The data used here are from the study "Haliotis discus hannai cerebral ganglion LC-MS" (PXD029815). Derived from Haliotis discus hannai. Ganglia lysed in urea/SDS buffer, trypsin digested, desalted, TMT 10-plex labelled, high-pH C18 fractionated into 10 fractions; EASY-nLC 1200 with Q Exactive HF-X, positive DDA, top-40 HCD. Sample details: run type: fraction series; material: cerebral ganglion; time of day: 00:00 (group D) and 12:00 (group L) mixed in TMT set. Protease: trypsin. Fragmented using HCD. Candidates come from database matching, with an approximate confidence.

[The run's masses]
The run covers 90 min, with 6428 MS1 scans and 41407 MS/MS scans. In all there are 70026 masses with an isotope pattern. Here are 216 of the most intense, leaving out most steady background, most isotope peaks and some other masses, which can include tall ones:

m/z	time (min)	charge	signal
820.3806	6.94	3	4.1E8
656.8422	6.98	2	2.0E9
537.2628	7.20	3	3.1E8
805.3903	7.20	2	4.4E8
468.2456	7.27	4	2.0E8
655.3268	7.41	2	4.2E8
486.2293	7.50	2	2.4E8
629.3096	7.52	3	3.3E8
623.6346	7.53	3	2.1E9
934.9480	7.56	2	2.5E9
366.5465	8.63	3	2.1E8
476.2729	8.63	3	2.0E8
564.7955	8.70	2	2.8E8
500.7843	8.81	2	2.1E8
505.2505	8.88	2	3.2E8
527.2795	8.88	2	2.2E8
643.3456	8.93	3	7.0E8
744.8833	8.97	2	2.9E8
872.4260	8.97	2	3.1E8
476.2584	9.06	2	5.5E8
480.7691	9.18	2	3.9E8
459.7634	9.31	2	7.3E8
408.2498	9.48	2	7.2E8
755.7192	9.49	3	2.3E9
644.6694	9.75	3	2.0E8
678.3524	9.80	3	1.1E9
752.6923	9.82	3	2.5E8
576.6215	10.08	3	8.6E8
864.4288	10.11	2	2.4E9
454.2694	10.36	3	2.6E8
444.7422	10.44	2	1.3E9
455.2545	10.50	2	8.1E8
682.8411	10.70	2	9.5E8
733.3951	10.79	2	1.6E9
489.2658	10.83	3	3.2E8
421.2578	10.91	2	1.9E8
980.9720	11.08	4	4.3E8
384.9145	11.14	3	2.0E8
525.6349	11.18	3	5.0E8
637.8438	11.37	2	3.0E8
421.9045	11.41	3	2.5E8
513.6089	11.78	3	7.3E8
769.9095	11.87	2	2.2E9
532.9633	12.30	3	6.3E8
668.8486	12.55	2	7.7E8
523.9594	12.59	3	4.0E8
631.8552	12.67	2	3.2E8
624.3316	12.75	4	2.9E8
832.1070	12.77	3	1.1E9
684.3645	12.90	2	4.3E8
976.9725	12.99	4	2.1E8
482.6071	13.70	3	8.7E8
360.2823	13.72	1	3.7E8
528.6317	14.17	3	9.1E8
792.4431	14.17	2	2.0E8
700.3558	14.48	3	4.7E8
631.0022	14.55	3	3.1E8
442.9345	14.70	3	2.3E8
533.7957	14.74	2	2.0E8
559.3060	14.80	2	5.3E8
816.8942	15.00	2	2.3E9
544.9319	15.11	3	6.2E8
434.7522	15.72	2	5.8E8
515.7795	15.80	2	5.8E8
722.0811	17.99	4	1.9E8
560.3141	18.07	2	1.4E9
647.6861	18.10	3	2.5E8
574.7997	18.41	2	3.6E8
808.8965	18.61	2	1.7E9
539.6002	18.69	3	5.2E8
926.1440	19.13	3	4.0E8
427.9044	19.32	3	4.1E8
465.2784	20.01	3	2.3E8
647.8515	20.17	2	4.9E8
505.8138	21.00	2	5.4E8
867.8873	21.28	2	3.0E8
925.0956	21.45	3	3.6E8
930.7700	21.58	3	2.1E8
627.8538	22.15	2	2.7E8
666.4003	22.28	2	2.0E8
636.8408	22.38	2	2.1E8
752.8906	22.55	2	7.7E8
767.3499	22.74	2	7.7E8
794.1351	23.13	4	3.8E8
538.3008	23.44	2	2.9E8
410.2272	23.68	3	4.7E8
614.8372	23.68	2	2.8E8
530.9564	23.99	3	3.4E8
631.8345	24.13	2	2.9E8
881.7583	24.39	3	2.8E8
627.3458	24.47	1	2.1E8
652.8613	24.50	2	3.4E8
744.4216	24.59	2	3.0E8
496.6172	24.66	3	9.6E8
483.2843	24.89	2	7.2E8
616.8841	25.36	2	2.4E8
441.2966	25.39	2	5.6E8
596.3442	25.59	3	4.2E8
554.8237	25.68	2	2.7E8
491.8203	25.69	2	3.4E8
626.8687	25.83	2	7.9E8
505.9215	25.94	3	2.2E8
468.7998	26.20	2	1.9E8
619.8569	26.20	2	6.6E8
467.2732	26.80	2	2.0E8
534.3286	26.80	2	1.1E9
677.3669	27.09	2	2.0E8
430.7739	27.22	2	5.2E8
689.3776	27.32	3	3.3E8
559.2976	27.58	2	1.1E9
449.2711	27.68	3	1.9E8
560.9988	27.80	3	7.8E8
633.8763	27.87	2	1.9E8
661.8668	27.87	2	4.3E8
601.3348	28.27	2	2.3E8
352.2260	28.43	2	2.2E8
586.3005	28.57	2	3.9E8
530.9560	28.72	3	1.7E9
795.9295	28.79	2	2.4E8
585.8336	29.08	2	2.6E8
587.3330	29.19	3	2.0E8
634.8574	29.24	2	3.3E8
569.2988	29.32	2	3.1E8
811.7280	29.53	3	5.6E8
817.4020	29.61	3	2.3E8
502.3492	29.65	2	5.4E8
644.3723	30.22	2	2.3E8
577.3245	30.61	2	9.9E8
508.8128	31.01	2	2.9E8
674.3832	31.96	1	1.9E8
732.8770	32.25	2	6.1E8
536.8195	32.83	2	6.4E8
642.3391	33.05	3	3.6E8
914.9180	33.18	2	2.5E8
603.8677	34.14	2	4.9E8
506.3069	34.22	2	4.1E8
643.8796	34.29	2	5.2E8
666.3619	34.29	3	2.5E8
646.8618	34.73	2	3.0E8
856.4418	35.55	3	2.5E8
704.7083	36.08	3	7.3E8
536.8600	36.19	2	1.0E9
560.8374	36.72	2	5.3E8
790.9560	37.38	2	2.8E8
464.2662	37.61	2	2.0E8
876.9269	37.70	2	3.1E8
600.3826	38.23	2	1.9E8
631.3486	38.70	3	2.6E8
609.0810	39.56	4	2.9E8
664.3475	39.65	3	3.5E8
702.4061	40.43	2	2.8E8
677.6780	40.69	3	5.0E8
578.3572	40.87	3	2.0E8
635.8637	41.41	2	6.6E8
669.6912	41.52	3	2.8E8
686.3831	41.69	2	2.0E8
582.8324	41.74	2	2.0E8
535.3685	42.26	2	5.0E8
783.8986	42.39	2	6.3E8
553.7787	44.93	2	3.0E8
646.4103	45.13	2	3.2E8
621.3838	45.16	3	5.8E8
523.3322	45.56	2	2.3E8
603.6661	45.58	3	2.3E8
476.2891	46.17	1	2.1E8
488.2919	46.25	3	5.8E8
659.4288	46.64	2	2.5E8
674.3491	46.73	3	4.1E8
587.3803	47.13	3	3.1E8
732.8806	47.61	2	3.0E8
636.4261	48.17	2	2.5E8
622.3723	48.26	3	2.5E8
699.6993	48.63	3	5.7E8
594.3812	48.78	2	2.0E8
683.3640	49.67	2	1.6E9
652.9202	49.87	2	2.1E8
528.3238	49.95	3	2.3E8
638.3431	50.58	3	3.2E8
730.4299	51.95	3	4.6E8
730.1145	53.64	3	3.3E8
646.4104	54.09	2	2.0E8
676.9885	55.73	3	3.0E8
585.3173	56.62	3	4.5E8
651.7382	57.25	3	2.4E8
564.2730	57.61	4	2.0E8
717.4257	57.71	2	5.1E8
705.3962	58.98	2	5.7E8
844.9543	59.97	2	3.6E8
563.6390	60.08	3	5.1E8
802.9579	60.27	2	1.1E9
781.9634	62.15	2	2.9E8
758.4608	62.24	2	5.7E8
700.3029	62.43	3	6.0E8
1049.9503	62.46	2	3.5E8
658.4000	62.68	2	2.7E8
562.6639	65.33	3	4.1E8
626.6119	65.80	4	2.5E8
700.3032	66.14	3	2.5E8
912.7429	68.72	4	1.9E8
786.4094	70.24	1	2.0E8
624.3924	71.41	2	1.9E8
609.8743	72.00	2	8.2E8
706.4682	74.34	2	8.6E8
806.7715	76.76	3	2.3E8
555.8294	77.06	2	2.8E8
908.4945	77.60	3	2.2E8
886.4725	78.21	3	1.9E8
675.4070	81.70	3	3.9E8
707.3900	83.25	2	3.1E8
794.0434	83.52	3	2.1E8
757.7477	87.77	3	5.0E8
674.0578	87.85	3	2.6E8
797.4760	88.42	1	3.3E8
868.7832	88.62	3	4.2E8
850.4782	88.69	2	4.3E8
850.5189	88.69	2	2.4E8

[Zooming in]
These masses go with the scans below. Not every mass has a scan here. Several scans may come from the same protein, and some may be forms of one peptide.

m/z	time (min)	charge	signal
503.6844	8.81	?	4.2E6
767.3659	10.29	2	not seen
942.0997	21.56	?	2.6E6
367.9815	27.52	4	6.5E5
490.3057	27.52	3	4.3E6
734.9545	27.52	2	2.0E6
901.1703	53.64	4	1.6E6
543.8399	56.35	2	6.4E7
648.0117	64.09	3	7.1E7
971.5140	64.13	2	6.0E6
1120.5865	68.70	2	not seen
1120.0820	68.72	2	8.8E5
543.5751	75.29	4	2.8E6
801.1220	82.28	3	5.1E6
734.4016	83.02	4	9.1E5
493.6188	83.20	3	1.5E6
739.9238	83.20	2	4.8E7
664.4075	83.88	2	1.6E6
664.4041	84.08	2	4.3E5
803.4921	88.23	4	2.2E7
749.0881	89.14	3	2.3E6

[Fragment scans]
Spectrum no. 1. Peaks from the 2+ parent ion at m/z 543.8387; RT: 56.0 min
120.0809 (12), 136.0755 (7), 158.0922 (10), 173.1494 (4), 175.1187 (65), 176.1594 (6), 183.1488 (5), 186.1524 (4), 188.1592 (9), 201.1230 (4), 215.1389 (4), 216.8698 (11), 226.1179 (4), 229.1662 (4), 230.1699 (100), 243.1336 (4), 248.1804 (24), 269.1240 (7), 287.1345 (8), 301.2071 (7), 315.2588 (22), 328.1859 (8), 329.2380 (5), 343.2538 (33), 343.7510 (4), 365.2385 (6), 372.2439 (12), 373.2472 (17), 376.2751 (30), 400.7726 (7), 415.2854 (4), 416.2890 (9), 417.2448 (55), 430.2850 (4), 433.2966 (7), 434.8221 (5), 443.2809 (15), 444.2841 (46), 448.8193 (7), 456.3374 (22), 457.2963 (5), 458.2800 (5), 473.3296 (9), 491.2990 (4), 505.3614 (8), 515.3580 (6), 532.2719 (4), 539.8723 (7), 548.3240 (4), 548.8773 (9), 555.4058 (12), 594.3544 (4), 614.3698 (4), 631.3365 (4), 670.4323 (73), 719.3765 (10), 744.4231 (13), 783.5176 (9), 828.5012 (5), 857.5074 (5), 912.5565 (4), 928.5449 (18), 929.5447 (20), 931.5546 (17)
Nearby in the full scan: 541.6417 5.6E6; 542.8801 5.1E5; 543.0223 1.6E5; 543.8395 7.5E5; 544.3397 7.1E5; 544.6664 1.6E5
Match: (tmt)-ILVDIER
Match confidence: 99%
Not ruled out: none
From: Alpha-1,4 glucan phosphorylase (Pyg, A0A4P2VS78, Haliotis discus)
Peak annotations: 175.1187 (y1), 417.2448 (y3), 532.2719 (y4), 631.3365 (y5), 744.4231 (y6), 343.2538 (b1), 456.3374 (b2), 555.4058 (b3), 670.4323 (b4), 783.5176 (b5), 912.5565 (b6), 158.0922 (y1-NH3), 287.1345 (y2-NH3), 315.2588 (a1), 328.1859 (internal LVD), 230.1699 (whole tag)

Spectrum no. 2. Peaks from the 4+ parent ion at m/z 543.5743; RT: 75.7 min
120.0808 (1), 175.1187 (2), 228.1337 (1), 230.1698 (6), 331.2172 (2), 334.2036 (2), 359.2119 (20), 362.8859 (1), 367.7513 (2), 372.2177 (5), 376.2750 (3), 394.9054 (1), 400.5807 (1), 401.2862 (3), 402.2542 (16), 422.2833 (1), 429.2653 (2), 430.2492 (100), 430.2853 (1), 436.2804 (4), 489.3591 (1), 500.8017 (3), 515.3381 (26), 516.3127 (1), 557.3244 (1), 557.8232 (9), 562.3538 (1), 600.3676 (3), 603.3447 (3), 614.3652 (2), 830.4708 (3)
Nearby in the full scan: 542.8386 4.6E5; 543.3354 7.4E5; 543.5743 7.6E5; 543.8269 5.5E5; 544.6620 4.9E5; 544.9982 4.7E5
Match: (tmt)-FK(tmt)HENIINISDILR picked at isotope +1
Match confidence: 99%
Not ruled out: none
From: Mitogen-activated protein kinase (A0A5J6A8W7, Haliotis discus)
Peak annotations: 175.1187 (y1), 401.2862 (y3), 516.3127 (y4), 603.3447 (y5), 830.4708 (y7), 367.7513 (b2++), 436.2804 (b3++), 500.8017 (b4++), 334.2036 (b4+++), 557.8232 (b5++), 372.2177 (b5+++), 614.3652 (b6++), 120.0808 (imm. F), 230.1698 (whole tag)

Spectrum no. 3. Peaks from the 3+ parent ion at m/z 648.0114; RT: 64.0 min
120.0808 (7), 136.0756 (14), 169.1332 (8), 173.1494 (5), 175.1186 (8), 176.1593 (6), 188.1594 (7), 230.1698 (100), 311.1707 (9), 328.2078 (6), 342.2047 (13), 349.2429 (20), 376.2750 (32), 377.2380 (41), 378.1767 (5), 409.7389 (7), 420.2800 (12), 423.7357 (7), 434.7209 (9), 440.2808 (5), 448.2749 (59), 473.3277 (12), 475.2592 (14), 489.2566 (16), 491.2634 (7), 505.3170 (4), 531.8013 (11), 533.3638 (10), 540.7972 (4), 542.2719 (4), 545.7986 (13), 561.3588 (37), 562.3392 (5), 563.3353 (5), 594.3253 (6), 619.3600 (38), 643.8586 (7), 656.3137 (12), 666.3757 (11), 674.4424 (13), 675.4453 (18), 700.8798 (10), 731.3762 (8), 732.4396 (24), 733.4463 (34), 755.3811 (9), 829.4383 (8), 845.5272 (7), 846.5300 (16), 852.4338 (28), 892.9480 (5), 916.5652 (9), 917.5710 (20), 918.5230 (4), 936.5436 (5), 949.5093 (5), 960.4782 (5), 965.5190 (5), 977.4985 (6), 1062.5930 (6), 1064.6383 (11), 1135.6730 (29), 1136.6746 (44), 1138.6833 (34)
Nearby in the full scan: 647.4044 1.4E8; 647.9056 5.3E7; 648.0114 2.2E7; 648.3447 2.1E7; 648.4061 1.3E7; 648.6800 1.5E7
Match: (tmt)-ARPEYMLPVNFYGR
Match confidence: 99%
Not ruled out: none
From: Alpha-1,4 glucan phosphorylase (Pyg, A0A4P2VS78, Haliotis discus)
Peak annotations: 175.1186 (y1), 542.2719 (y4), 656.3137 (y5), 755.3811 (y6), 852.4338 (y7), 965.5190 (y8), 342.2047 (b4++), 423.7357 (b5++), 977.4985 (b6), 489.2566 (b6++), 545.7986 (b7++), 594.3253 (b8++), 643.8586 (b9++), 700.8798 (b10++), 378.1767 (y3-NH3), 440.2808 (b2-NH3), 666.3757 (b4-NH3), 829.4383 (b5-NH3), 960.4782 (b6-NH3), 949.5093 (a6), 311.1707 (internal PVN), 120.0808 (imm. F), 136.0756 (imm. Y), 230.1698 (whole tag)

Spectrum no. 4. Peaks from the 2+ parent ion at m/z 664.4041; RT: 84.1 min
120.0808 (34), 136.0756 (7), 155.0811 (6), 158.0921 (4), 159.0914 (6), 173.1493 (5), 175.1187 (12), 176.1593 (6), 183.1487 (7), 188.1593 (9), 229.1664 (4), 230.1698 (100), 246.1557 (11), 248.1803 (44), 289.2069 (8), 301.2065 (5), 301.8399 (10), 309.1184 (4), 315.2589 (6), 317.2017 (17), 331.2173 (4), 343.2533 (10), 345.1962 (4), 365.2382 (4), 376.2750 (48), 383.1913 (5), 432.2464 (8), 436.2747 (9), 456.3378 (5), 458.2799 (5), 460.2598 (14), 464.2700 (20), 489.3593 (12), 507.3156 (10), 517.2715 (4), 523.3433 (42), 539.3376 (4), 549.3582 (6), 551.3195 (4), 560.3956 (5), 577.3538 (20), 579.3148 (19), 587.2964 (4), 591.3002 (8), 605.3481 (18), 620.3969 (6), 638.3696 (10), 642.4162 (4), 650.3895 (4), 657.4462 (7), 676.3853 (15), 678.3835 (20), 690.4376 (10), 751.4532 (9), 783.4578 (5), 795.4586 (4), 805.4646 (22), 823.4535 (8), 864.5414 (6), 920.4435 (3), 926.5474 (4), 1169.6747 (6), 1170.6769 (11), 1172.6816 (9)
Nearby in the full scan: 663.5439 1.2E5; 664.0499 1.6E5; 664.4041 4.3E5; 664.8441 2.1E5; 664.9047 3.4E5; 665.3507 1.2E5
Match: (tmt)-SFLLDFK(tmt)
Match confidence: 99%
Not ruled out: none
From: non-specific serine/threonine protein kinase (A0A7M1VCQ5, Haliotis discus)
Peak annotations: 376.2750 (y1), 523.3433 (y2), 638.3696 (y3), 751.4532 (y4), 864.5414 (y5), 317.2017 (b1), 464.2700 (b2), 577.3538 (b3), 690.4376 (b4), 805.4646 (b5), 289.2069 (a1), 436.2747 (a2), 549.3582 (a3), 120.0808 (imm. F), 230.1698 (whole tag)

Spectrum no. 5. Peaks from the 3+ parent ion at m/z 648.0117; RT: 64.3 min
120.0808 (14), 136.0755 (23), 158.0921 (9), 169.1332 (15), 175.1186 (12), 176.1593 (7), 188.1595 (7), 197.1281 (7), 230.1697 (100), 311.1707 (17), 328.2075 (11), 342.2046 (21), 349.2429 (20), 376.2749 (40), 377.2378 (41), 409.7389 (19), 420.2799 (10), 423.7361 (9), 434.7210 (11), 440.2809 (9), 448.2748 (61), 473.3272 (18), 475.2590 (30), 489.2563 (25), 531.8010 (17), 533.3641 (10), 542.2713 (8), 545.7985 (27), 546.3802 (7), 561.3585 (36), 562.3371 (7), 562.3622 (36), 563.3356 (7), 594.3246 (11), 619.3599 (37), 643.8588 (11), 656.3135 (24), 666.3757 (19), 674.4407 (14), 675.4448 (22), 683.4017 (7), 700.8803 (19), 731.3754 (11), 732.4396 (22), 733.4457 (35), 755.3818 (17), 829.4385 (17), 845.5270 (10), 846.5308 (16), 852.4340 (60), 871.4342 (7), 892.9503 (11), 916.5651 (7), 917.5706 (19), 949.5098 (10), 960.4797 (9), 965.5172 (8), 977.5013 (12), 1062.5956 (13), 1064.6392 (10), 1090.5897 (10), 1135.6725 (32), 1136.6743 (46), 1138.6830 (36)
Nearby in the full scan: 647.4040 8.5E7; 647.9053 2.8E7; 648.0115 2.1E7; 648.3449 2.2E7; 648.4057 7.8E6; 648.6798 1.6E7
Same precursor as scan 3 and at about the same time. Recurring here: that scan's b9++, b10++, y1, y4, y5, y6, y7 and y8.
Match: (tmt)-ARPEYMLPVNFYGR
Match confidence: 99%
Not ruled out: none
From: Alpha-1,4 glucan phosphorylase (Pyg, A0A4P2VS78, Haliotis discus)
Peak annotations: 175.1186 (y1), 542.2713 (y4), 656.3135 (y5), 755.3818 (y6), 852.4340 (y7), 965.5172 (y8), 683.4017 (b4), 342.2046 (b4++), 423.7361 (b5++), 977.5013 (b6), 489.2563 (b6++), 1090.5897 (b7), 545.7985 (b7++), 594.3246 (b8++), 643.8588 (b9++), 700.8803 (b10++), 158.0921 (y1-NH3), 440.2809 (b2-NH3), 666.3757 (b4-NH3), 829.4385 (b5-NH3), 960.4797 (b6-NH3), 949.5098 (a6), 1062.5956 (a7), 311.1707 (internal PVN), 120.0808 (imm. F), 136.0755 (imm. Y), 230.1697 (whole tag)

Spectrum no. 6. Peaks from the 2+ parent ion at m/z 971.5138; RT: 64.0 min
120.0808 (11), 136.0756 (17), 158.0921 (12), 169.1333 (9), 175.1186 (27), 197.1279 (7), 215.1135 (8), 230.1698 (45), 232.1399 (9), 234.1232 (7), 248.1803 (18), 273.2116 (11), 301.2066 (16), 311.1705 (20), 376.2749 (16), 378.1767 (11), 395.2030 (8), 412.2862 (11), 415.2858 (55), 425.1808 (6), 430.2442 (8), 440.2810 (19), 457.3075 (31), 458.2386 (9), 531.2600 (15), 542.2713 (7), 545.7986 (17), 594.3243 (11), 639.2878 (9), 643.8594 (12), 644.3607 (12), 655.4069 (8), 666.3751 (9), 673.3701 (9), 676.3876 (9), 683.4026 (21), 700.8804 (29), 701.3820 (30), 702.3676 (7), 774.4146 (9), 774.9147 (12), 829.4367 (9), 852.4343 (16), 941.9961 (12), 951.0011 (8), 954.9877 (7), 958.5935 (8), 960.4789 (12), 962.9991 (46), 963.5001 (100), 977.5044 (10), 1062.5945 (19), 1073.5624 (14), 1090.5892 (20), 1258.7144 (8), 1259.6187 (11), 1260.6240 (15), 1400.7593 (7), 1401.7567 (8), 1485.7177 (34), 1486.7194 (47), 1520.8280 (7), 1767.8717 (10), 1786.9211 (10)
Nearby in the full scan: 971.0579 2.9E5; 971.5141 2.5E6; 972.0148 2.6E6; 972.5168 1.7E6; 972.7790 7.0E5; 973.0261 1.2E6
Same neutral mass as scan 5, at another charge and at about the same time. The peaks in common include that scan's b7, b7++, b8++, b9++, b10++, y1, y4 and y7.
Match: (tmt)-ARPEYMLPVNFYGR
Match confidence: 99%
Not ruled out: none
From: Alpha-1,4 glucan phosphorylase (Pyg, A0A4P2VS78, Haliotis discus)
Peak annotations: 175.1186 (y1), 232.1399 (y2), 395.2030 (y3), 542.2713 (y4), 852.4343 (y7), 1259.6187 (y10), 1485.7177 (y12), 301.2066 (b1), 457.3075 (b2), 683.4026 (b4), 977.5044 (b6), 1090.5892 (b7), 545.7986 (b7++), 594.3243 (b8++), 643.8594 (b9++), 1400.7593 (b10), 700.8804 (b10++), 774.4146 (b11++), 158.0921 (y1-NH3), 215.1135 (y2-NH3), 378.1767 (y3-NH3), 639.2878 (y5-NH3), 440.2810 (b2-NH3), 666.3751 (b4-NH3), 829.4367 (b5-NH3), 960.4789 (b6-NH3), 1073.5624 (b7-NH3), 273.2116 (a1), 655.4069 (a4), 1062.5945 (a7), 962.9991 (precursor-NH3++), 169.1333 (internal PV-CO), 197.1279 (internal PV), 311.1705 (internal PVN), 425.1808 (internal NFY), 458.2386 (internal PVNF), 120.0808 (imm. F), 136.0756 (imm. Y), 230.1698 (whole tag), 644.3607 (b9++ iso1), 701.3820 (b10++ iso1), 774.9147 (b11++ iso1), 963.5001 (precursor-NH3++ iso1), 1260.6240 (y10 iso1), 1401.7567 (b10 iso1), 1486.7194 (y12 iso1)

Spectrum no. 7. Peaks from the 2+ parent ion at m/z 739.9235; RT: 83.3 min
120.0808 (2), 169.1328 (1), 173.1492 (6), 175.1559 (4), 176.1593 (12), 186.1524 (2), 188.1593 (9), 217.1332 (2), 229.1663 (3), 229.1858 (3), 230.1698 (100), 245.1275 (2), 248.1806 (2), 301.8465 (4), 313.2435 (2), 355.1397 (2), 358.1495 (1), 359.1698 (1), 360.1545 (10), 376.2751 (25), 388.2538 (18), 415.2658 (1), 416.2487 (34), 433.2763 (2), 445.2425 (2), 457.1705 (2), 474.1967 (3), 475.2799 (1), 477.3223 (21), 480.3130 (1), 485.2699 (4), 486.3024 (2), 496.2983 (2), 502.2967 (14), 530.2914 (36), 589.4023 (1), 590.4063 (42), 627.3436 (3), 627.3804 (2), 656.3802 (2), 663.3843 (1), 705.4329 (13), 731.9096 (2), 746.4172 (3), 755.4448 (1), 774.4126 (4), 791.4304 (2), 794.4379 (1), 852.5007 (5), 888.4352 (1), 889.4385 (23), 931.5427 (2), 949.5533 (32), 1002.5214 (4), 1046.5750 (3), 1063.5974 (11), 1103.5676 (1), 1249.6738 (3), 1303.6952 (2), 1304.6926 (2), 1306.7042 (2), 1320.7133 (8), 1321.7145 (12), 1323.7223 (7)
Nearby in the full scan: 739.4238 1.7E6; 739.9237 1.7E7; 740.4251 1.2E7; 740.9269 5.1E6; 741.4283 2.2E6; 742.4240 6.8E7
Match: (tmt)-WNPFDLTK(tmt)
Match confidence: 99%
Not ruled out: none
From: Catalase (cat, A0A8K1T1K0, Haliotis discus)
Peak annotations: 376.2751 (y1), 477.3223 (y2), 590.4063 (y3), 705.4329 (y4), 852.5007 (y5), 949.5533 (y6), 475.2799 (y6++), 1063.5974 (y7), 416.2487 (b1), 530.2914 (b2), 627.3436 (b3), 774.4126 (b4), 889.4385 (b5), 1002.5214 (b6), 1103.5676 (b7), 931.5427 (y6-H2O), 1046.5750 (y7-NH3), 388.2538 (a1), 502.2967 (a2), 746.4172 (a4), 217.1332 (internal PF-CO), 245.1275 (internal PF), 359.1698 (internal NPF), 360.1545 (internal PFD), 474.1967 (internal NPFD), 120.0808 (imm. F), 230.1698 (whole tag)

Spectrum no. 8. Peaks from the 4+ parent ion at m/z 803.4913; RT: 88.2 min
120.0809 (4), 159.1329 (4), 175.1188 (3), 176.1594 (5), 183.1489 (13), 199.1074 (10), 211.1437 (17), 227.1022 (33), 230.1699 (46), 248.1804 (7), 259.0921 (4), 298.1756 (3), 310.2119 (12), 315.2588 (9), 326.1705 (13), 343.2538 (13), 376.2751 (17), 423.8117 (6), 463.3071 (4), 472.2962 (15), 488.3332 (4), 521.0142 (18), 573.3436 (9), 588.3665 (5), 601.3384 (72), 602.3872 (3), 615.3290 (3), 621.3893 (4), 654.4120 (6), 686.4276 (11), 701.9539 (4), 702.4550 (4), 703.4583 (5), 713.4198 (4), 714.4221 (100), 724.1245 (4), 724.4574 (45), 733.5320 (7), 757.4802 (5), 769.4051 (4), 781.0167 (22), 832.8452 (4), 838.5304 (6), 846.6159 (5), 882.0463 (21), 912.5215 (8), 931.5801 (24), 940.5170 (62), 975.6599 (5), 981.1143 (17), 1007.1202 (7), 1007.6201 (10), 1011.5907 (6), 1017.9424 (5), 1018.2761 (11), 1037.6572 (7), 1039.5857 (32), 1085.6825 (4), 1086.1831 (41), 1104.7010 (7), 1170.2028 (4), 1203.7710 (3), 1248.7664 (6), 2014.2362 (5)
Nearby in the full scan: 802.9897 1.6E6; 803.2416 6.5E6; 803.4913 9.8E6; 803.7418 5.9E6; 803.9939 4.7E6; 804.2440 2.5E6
Match: (tmt)-IEEIPEVPLVVSDK(tmt)VEEIK(tmt)K(tmt) picked at isotope +1
Match confidence: 99%
Not ruled out: none
From: Large ribosomal subunit protein uL4 (RPL4, A0A0H4PJQ9, Haliotis discus)
Peak annotations: 376.2751 (y1), 733.5320 (y2), 846.6159 (y3), 423.8117 (y3++), 975.6599 (y4), 488.3332 (y4++), 1104.7010 (y5), 1203.7710 (y6), 602.3872 (y6++), 781.0167 (y7++), 521.0142 (y7+++), 838.5304 (y8++), 882.0463 (y9++), 588.3665 (y9+++), 931.5801 (y10++), 621.3893 (y10+++), 981.1143 (y11++), 654.4120 (y11+++), 1037.6572 (y12++), 1086.1831 (y13++), 724.4574 (y13+++), 757.4802 (y14+++), 1248.7664 (y16++), 832.8452 (y16+++), 343.2538 (b1), 472.2962 (b2), 601.3384 (b3), 714.4221 (b4), 940.5170 (b6), 1039.5857 (b7), 315.2588 (a1), 573.3436 (a3), 686.4276 (a4), 912.5215 (a6), 1011.5907 (a7), 183.1489 (internal IP-CO), 199.1074 (internal PE-CO), 211.1437 (internal IP), 227.1022 (internal PE), 259.0921 (internal EE), 310.2119 (internal VPL), 326.1705 (internal PEV), 230.1699 (whole tag)

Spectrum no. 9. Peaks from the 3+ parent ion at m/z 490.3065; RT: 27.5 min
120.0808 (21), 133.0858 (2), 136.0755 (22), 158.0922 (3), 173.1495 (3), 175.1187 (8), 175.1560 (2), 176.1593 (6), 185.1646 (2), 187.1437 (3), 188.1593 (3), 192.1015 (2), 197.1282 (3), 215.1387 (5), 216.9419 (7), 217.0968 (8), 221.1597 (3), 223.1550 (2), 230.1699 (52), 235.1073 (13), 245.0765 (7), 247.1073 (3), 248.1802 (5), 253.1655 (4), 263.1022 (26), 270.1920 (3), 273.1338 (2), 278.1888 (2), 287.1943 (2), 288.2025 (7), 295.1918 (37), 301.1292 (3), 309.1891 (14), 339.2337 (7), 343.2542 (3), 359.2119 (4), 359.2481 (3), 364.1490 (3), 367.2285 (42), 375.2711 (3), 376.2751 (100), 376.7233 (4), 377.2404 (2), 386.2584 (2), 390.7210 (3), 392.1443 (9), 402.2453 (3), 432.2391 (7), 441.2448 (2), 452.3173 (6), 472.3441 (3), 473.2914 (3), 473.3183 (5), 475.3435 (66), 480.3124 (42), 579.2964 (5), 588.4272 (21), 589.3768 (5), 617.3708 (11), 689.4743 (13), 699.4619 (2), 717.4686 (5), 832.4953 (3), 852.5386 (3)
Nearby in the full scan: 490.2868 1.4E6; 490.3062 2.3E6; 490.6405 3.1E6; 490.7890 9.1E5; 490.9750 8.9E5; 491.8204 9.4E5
Match: (tmt)-HLHYTLVK(tmt)
Match confidence: 99%
Not ruled out: none
From: Alpha-1,4 glucan phosphorylase (Pyg, A0A4P2VS78, Haliotis discus)
Peak annotations: 376.2751 (y1), 475.3435 (y2), 588.4272 (y3), 689.4743 (y4), 852.5386 (y5), 367.2285 (b1), 480.3124 (b2), 617.3708 (b3), 309.1891 (b3++), 390.7210 (b4++), 441.2448 (b5++), 359.2481 (y1-NH3), 432.2391 (b5-H2O++), 339.2337 (a1), 452.3173 (a2), 589.3768 (a3), 187.1437 (internal TL-CO), 197.1282 (internal TL-H2O), 215.1387 (internal TL), 273.1338 (internal HY-CO), 301.1292 (internal HY), 136.0755 (imm. Y), 230.1699 (whole tag)

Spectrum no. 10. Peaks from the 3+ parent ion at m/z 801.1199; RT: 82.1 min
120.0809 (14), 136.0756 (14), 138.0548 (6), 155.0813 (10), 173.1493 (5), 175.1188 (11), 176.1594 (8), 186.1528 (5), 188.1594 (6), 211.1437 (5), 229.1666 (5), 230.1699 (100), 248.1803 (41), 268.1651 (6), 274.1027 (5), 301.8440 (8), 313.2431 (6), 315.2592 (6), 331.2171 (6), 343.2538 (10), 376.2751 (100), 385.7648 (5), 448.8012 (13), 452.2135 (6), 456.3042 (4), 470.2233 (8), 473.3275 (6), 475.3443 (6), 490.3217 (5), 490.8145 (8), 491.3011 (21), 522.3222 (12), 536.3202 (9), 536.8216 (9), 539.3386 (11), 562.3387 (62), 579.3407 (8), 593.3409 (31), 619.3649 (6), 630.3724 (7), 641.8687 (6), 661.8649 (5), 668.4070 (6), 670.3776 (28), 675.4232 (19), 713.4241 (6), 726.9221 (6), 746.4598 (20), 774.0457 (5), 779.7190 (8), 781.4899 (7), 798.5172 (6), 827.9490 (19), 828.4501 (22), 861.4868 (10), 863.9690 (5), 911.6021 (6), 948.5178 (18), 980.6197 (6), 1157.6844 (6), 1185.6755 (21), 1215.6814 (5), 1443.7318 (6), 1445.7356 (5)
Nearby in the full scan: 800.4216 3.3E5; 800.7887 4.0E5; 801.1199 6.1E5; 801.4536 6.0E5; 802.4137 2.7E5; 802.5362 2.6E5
Match: (tmt)-RWLLLC(cam)NPGLSDAIADK(tmt) picked at isotope +1
Match confidence: 99%
Not ruled out: none
From: Alpha-1,4 glucan phosphorylase (Pyg, A0A4P2VS78, Haliotis discus)
Peak annotations: 376.2751 (y1), 491.3011 (y2), 562.3387 (y3), 675.4232 (y4), 746.4598 (y5), 861.4868 (y6), 948.5178 (y7), 1215.6814 (y10), 798.5172 (b4), 911.6021 (b5), 456.3042 (b5++), 536.3202 (b6++), 1185.6755 (b7), 593.3409 (b7++), 641.8687 (b8++), 670.3776 (b9++), 726.9221 (b10++), 827.9490 (b12++), 668.4070 (b3-NH3), 781.4899 (b4-NH3), 661.8649 (b9-NH3++), 1157.6844 (a7), 155.0813 (internal PG), 268.1651 (internal PGL), 274.1027 (internal SDA), 470.2233 (internal PGLSD), 230.1699 (whole tag), 536.8216 (b6++ iso1), 828.4501 (b12++ iso1)

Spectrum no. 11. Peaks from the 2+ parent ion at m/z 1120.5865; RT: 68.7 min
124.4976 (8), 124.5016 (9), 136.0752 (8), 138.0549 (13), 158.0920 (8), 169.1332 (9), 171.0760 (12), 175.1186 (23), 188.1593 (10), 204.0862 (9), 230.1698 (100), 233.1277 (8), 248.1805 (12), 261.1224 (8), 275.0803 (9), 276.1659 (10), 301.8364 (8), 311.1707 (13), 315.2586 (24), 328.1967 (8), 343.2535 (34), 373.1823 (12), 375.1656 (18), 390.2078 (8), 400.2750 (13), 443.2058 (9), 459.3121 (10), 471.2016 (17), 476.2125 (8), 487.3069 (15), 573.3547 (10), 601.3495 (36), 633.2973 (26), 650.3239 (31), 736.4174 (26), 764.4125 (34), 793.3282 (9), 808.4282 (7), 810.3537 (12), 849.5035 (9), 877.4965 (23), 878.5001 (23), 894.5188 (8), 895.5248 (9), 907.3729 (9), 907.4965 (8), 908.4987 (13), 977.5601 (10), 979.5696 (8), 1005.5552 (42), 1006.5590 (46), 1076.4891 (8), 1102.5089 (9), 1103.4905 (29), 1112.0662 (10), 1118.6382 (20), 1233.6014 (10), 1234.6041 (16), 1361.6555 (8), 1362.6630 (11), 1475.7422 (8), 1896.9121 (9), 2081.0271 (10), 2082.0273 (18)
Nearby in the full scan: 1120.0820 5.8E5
Match: (tmt)-LGSNYLQLPVNC(cam)PYNTR picked at isotope +2
Match confidence: 99%
Not ruled out: none
From: Catalase (cat, A0A8K1T1K0, Haliotis discus)
Peak annotations: 175.1186 (y1), 276.1659 (y2), 390.2078 (y3), 650.3239 (y5), 810.3537 (y6), 1233.6014 (y10), 1361.6555 (y11), 343.2535 (b1), 400.2750 (b2), 487.3069 (b3), 601.3495 (b4), 764.4125 (b5), 877.4965 (b6), 1005.5552 (b7), 1118.6382 (b8), 158.0920 (y1-NH3), 373.1823 (y3-NH3), 633.2973 (y5-NH3), 793.3282 (y6-NH3), 907.3729 (y7-NH3), 1102.5089 (y9-H2O), 1103.4905 (y9-NH3), 315.2586 (a1), 459.3121 (a3), 573.3547 (a4), 736.4174 (a5), 849.5035 (a6), 977.5601 (a7), 233.1277 (internal PY-CO), 261.1224 (internal PY), 275.0803 (internal NC(cam)), 311.1707 (internal PVN), 375.1656 (internal PYN), 471.2016 (internal PVNC(cam)), 476.2125 (internal PYNT), 136.0752 (imm. Y), 230.1698 (whole tag), 878.5001 (b6 iso1), 1006.5590 (b7 iso1), 1234.6041 (y10 iso1), 1362.6630 (y11 iso1)

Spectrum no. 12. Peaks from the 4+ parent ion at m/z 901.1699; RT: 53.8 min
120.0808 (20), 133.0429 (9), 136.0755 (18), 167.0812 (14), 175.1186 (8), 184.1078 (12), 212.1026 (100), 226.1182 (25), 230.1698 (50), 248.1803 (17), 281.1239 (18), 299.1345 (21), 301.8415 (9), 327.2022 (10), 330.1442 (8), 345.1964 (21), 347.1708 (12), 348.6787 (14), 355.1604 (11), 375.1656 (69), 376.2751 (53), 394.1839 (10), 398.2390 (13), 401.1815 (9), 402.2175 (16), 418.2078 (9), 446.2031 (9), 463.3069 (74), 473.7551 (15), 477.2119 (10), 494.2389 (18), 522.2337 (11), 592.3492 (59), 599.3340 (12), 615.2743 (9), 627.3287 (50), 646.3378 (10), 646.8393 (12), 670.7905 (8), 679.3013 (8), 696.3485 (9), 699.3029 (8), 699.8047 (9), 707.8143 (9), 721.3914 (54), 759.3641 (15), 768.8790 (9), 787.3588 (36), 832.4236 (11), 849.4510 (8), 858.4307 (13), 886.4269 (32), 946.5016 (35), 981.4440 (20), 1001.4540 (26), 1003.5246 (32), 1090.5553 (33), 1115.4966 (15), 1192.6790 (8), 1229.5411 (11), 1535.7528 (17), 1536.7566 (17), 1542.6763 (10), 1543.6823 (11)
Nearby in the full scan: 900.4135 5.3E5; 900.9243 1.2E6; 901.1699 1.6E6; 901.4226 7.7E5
Match: (tmt)-DGPQC(cam)VDNNQGGAPNYFPNSFSGPQEESK(tmt) picked at isotope +3
Match confidence: 80%
Not ruled out: (tmt)-DGPQC(cam)VDNNQGGAPNYFPN(deam)SFSGPQEESK(tmt) picked at isotope +2 (confidence 10%); (tmt)-DGPQC(cam)VDNNQGGAPN(deam)YFPNSFSGPQEESK(tmt) picked at isotope +2 (confidence 10%)
From: Catalase (cat, A0A8K1T1K0, Haliotis discus)
Peak annotations for the leading candidate: 376.2751 (y1), 463.3069 (y2), 592.3492 (y3), 721.3914 (y4), 849.4510 (y5), 946.5016 (y6), 473.7551 (y6++), 1003.5246 (y7), 1090.5553 (y8), 1535.7528 (y12), 345.1964 (b1), 402.2175 (b2), 627.3287 (b4), 787.3588 (b5), 886.4269 (b6), 1001.4540 (b7), 1115.4966 (b8), 1229.5411 (b9), 1542.6763 (b13), 832.4236 (y5-NH3), 599.3340 (a4), 759.3641 (a5), 858.4307 (a6), 184.1078 (internal PN-CO), 212.1026 (internal PN), 226.1182 (internal PQ), 281.1239 (internal PNS-H2O), 299.1345 (internal PNS), 355.1604 (internal PQE), 375.1656 (internal PNY), 446.2031 (internal APNY), 522.2337 (internal PNYF), 120.0808 (imm. F), 133.0429 (imm. C(cam)), 136.0755 (imm. Y), 230.1698 (whole tag), 1536.7566 (y12 iso1), 1543.6823 (b13 iso1)

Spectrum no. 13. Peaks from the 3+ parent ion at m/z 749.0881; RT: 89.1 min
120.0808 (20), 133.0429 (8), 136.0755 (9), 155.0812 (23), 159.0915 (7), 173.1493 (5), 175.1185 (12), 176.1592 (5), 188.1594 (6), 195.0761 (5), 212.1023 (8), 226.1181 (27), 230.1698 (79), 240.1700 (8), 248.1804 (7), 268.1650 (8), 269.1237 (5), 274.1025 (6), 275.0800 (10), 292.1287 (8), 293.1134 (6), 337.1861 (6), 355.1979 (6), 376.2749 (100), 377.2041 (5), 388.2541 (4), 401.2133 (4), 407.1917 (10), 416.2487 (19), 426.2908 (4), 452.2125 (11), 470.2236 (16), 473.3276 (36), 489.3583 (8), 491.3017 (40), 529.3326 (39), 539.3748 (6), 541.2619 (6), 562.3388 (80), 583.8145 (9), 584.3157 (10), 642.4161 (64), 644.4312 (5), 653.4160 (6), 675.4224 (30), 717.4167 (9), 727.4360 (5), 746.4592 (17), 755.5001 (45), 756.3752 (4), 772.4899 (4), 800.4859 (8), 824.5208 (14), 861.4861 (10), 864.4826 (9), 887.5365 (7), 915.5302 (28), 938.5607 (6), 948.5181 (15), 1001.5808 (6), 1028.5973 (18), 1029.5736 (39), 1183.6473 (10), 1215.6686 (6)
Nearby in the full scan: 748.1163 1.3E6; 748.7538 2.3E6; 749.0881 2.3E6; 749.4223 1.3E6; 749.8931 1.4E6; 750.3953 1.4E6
Match: (tmt)-WLLLC(cam)NPGLSDAIADK(tmt) picked at isotope +1
Match confidence: 99%
Not ruled out: none
From: Alpha-1,4 glucan phosphorylase (Pyg, A0A4P2VS78, Haliotis discus)
Peak annotations: 376.2749 (y1), 491.3017 (y2), 562.3388 (y3), 675.4224 (y4), 746.4592 (y5), 861.4861 (y6), 948.5181 (y7), 1215.6686 (y10), 416.2487 (b1), 529.3326 (b2), 642.4161 (b3), 755.5001 (b4), 915.5302 (b5), 1029.5736 (b6), 1183.6473 (b8), 388.2541 (a1), 887.5365 (a5), 1001.5808 (a6), 155.0812 (internal PG), 212.1023 (internal NP), 268.1650 (internal PGL), 269.1237 (internal NPG), 274.1025 (internal SDA), 275.0800 (internal C(cam)N), 355.1979 (internal PGLS), 470.2236 (internal PGLSD), 541.2619 (internal PGLSDA), 133.0429 (imm. C(cam)), 159.0915 (imm. W), 230.1698 (whole tag)

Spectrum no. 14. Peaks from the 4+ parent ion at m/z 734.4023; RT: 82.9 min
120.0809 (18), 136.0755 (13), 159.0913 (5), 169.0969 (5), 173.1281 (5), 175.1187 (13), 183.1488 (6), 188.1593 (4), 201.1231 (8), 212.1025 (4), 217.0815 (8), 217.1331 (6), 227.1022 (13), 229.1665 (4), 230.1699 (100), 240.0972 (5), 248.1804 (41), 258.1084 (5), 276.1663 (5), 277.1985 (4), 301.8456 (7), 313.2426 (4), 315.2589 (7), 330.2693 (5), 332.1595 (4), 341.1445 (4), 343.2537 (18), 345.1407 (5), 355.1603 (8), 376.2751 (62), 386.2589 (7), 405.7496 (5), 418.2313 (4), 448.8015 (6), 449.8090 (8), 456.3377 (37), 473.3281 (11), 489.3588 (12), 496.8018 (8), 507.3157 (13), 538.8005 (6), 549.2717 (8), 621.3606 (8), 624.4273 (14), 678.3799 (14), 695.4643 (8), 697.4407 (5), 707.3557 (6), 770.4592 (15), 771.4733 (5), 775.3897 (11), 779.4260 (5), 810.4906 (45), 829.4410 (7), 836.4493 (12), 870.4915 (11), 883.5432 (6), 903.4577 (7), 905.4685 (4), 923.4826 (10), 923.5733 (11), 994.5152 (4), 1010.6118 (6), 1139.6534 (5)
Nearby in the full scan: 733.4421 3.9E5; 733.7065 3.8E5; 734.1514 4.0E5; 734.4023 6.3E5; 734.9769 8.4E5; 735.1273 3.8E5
Match: (tmt)-IIPAADLSEQISLAGTEASGTGNMK(tmt) picked at isotope +2
Match confidence: 99%
Not ruled out: none
From: Alpha-1,4 glucan phosphorylase (Pyg, A0A4P2VS78, Haliotis discus)
Peak annotations: 376.2751 (y1), 507.3157 (y2), 621.3606 (y3), 678.3799 (y4), 779.4260 (y5), 836.4493 (y6), 923.4826 (y7), 994.5152 (y8), 343.2537 (b1), 456.3377 (b2), 624.4273 (b4), 695.4643 (b5), 810.4906 (b6), 923.5733 (b7), 1010.6118 (b8), 1139.6534 (b9), 905.4685 (y7-H2O), 315.2589 (a1), 258.1084 (internal AAD), 345.1407 (internal SEQ), 355.1603 (internal PAAD), 230.1699 (whole tag)

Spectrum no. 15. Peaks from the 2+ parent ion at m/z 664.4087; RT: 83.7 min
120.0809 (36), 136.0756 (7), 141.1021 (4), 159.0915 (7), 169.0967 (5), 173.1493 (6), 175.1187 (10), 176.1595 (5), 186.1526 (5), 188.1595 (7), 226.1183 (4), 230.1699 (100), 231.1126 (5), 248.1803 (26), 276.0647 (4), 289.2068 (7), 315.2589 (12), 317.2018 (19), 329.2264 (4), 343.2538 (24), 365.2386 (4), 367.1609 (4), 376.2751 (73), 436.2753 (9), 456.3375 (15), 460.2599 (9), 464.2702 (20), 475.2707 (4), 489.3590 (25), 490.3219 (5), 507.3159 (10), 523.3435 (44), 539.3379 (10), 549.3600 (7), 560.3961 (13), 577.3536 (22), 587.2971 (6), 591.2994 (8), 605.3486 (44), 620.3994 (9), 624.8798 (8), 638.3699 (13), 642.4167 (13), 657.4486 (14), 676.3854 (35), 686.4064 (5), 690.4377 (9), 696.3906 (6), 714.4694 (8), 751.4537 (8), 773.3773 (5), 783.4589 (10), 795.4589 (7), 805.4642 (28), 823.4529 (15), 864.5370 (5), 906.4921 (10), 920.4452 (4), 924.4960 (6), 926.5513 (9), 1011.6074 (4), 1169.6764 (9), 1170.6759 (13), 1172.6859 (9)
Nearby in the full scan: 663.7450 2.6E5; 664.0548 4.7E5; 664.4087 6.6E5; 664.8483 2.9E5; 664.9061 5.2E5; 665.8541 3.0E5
Same precursor as scan 4 and at about the same time. Recurring here: scan 4's b3, b4, b5, y1, y2, y3, y4 and y5.
Match: (tmt)-SFLLDFK(tmt)
Match confidence: 90%
Not ruled out: none
From: non-specific serine/threonine protein kinase (A0A7M1VCQ5, Haliotis discus)
Peak annotations: 376.2751 (y1), 523.3435 (y2), 638.3699 (y3), 751.4537 (y4), 864.5370 (y5), 1011.6074 (y6), 317.2018 (b1), 464.2702 (b2), 577.3536 (b3), 690.4377 (b4), 805.4642 (b5), 289.2068 (a1), 436.2753 (a2), 549.3600 (a3), 120.0809 (imm. F), 230.1699 (whole tag)

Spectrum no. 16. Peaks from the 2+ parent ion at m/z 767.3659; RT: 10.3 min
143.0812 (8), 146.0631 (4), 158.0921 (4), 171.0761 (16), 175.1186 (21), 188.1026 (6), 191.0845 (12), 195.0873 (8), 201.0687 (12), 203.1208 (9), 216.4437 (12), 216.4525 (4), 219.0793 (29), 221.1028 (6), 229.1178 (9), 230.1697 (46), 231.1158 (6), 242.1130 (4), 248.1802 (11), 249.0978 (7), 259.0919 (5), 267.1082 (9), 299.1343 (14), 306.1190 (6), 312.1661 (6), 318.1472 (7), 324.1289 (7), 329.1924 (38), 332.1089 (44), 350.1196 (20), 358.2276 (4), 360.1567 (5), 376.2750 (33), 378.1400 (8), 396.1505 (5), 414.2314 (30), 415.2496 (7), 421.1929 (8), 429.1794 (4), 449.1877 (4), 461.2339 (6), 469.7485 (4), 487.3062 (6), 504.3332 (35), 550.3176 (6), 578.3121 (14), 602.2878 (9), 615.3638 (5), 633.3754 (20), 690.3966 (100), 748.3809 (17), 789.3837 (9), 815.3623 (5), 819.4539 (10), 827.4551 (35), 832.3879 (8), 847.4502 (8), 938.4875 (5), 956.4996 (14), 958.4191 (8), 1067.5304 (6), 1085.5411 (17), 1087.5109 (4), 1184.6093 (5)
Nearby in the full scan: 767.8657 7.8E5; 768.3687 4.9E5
Match: MSMVEEHGEQK(tmt)
Match confidence: 99%
Not ruled out: none
From: Alpha-1,4 glucan phosphorylase (Pyg, A0A4P2VS78, Haliotis discus)
Peak annotations: 376.2750 (y1), 504.3332 (y2), 633.3754 (y3), 690.3966 (y4), 827.4551 (y5), 414.2314 (y5++), 956.4996 (y6), 1085.5411 (y7), 1184.6093 (y8), 219.0793 (b2), 350.1196 (b3), 449.1877 (b4), 487.3062 (y2-NH3), 615.3638 (y3-H2O), 938.4875 (y6-H2O), 469.7485 (y6-H2O++), 1067.5304 (y7-H2O), 201.0687 (b2-H2O), 332.1089 (b3-H2O), 191.0845 (a2), 421.1929 (a4), 195.0873 (internal HG), 203.1208 (internal MV-CO), 229.1178 (internal VE), 231.1158 (internal MV), 249.0978 (internal EH-H2O), 259.0919 (internal EE), 267.1082 (internal EH), 306.1190 (internal EHG-H2O), 318.1472 (internal SMV), 324.1289 (internal EHG), 360.1567 (internal MVE), 378.1400 (internal EEH-H2O), 396.1505 (internal EEH), 230.1697 (whole tag)

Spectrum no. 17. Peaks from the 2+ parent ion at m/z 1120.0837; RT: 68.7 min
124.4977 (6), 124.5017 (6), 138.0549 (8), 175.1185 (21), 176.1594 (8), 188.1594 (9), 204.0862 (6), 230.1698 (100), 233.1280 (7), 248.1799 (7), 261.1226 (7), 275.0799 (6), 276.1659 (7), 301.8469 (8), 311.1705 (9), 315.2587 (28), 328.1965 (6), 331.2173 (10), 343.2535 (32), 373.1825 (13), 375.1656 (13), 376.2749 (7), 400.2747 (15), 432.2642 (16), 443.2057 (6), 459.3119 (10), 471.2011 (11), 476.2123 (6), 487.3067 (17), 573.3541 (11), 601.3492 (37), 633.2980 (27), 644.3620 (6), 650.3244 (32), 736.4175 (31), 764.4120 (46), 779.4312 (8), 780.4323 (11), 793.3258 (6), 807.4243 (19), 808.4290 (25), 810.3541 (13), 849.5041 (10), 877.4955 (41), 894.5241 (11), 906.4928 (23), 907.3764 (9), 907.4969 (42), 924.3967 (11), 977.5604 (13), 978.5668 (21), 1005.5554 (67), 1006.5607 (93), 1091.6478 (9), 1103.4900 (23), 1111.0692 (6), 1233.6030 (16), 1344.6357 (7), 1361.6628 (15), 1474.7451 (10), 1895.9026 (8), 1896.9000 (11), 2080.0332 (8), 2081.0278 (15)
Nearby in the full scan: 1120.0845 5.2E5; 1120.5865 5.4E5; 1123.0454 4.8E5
Match: (tmt)-LGSNYLQLPVNC(cam)PYNTR picked at isotope +1
Match confidence: 99%
Not ruled out: none
From: Catalase (cat, A0A8K1T1K0, Haliotis discus)
Peak annotations: 175.1185 (y1), 276.1659 (y2), 650.3244 (y5), 810.3541 (y6), 924.3967 (y7), 1233.6030 (y10), 1361.6628 (y11), 1474.7451 (y12), 1895.9026 (y16), 343.2535 (b1), 400.2747 (b2), 487.3067 (b3), 601.3492 (b4), 764.4120 (b5), 877.4955 (b6), 1005.5554 (b7), 373.1825 (y3-NH3), 633.2980 (y5-NH3), 793.3258 (y6-NH3), 907.3764 (y7-NH3), 1103.4900 (y9-NH3), 1344.6357 (y11-NH3), 315.2587 (a1), 459.3119 (a3), 573.3541 (a4), 736.4175 (a5), 849.5041 (a6), 977.5604 (a7), 1111.0692 (precursor-NH3++), 233.1280 (internal PY-CO), 261.1226 (internal PY), 275.0799 (internal NC(cam)), 311.1705 (internal PVN), 375.1656 (internal PYN), 471.2011 (internal PVNC(cam)), 476.2123 (internal PYNT), 230.1698 (whole tag), 978.5668 (a7 iso1), 1006.5607 (b7 iso1), 1896.9000 (y16 iso1)

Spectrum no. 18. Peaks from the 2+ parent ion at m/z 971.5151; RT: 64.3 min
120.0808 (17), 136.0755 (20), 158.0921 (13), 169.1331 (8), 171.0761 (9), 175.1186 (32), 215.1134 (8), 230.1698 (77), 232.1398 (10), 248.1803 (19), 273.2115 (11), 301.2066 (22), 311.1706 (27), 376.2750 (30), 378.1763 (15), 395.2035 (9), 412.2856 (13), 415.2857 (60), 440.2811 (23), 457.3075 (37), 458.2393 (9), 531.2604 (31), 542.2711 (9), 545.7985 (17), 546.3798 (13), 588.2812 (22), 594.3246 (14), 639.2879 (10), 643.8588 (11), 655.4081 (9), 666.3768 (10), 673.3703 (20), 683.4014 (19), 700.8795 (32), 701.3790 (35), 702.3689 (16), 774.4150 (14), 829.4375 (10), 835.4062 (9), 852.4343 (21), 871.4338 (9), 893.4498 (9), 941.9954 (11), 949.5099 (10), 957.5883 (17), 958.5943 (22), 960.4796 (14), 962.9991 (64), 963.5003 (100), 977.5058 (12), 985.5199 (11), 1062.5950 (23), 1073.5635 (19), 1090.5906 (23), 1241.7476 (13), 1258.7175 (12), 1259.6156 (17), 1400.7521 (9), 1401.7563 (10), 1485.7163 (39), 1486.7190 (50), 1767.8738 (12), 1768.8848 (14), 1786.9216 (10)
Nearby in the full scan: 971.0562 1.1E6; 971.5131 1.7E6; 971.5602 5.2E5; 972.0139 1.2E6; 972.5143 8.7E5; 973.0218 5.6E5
The same neutral mass as scan 5, in a different charge state and at about the same time. Shared peaks include that scan's b7, b7++, b8++, b9++, b10++, y1, y4 and y7.
Match: (tmt)-ARPEYMLPVNFYGR
Match confidence: 99%
Not ruled out: none
From: Alpha-1,4 glucan phosphorylase (Pyg, A0A4P2VS78, Haliotis discus)
Peak annotations: 175.1186 (y1), 232.1398 (y2), 395.2035 (y3), 542.2711 (y4), 852.4343 (y7), 1259.6156 (y10), 1485.7163 (y12), 301.2066 (b1), 457.3075 (b2), 683.4014 (b4), 977.5058 (b6), 1090.5906 (b7), 545.7985 (b7++), 594.3246 (b8++), 643.8588 (b9++), 1400.7521 (b10), 700.8795 (b10++), 774.4150 (b11++), 158.0921 (y1-NH3), 215.1134 (y2-NH3), 378.1763 (y3-NH3), 639.2879 (y5-NH3), 835.4062 (y7-NH3), 440.2811 (b2-NH3), 666.3768 (b4-NH3), 829.4375 (b5-NH3), 960.4796 (b6-NH3), 1073.5635 (b7-NH3), 273.2115 (a1), 655.4081 (a4), 949.5099 (a6), 1062.5950 (a7), 962.9991 (precursor-NH3++), 311.1706 (internal PVN), 458.2393 (internal PVNF), 120.0808 (imm. F), 136.0755 (imm. Y), 230.1698 (whole tag), 701.3790 (b10++ iso1), 963.5003 (precursor-NH3++ iso1), 1401.7563 (b10 iso1), 1486.7190 (y12 iso1)

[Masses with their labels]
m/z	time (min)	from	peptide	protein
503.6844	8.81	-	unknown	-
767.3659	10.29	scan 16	MSMVEEHGEQK(tmt)	Pyg
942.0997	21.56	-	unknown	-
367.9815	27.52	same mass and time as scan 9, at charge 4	(tmt)-HLHYTLVK(tmt)	Pyg
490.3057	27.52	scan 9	(tmt)-HLHYTLVK(tmt)	Pyg
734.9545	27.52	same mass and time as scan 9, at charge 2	(tmt)-HLHYTLVK(tmt)	Pyg
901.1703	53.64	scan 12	(tmt)-DGPQC(cam)VDNNQGGAPNYFPNSFSGPQEESK(tmt) picked at isotope +3 (uncertain)	cat
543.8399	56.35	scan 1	(tmt)-ILVDIER	Pyg
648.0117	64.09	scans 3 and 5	(tmt)-ARPEYMLPVNFYGR	Pyg
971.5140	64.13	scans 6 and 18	(tmt)-ARPEYMLPVNFYGR	Pyg
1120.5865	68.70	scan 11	(tmt)-LGSNYLQLPVNC(cam)PYNTR picked at isotope +2	cat
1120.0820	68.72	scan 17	(tmt)-LGSNYLQLPVNC(cam)PYNTR picked at isotope +1	cat
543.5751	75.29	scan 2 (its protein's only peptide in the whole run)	(tmt)-FK(tmt)HENIINISDILR picked at isotope +1	Mitogen-activated protein kinase (A0A5J6A8W7) (rests on one peptide)
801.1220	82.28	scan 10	(tmt)-RWLLLC(cam)NPGLSDAIADK(tmt) picked at isotope +1	Pyg
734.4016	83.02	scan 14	(tmt)-IIPAADLSEQISLAGTEASGTGNMK(tmt) picked at isotope +2	Pyg
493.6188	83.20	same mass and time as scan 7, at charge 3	(tmt)-WNPFDLTK(tmt)	cat
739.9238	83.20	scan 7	(tmt)-WNPFDLTK(tmt)	cat
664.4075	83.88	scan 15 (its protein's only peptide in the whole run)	(tmt)-SFLLDFK(tmt)	non-specific serine/threonine protein kinase (A0A7M1VCQ5) (rests on one peptide)
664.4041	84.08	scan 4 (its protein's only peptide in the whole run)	(tmt)-SFLLDFK(tmt)	non-specific serine/threonine protein kinase (A0A7M1VCQ5) (rests on one peptide)
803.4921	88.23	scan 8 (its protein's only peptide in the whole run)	(tmt)-IEEIPEVPLVVSDK(tmt)VEEIK(tmt)K(tmt) picked at isotope +1	RPL4 (rests on one peptide)
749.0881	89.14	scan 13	(tmt)-WLLLC(cam)NPGLSDAIADK(tmt) picked at isotope +1	Pyg

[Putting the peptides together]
- Scans 1, 3, 5, 6, 9, 10, 13, 14, 16 and 18: 7 peptides of Alpha-1,4 glucan phosphorylase (Pyg, A0A4P2VS78, Haliotis discus). These scans cover residues 36-43, 194-207, 354-360, 430-440, 492-508 and 658-682 of its 853 residues.
- Scans 7, 11, 12 and 17: 3 peptides of Catalase (cat, A0A8K1T1K0, Haliotis discus). These scans cover residues 291-298, 363-379 and 386-414 of its 501 residues.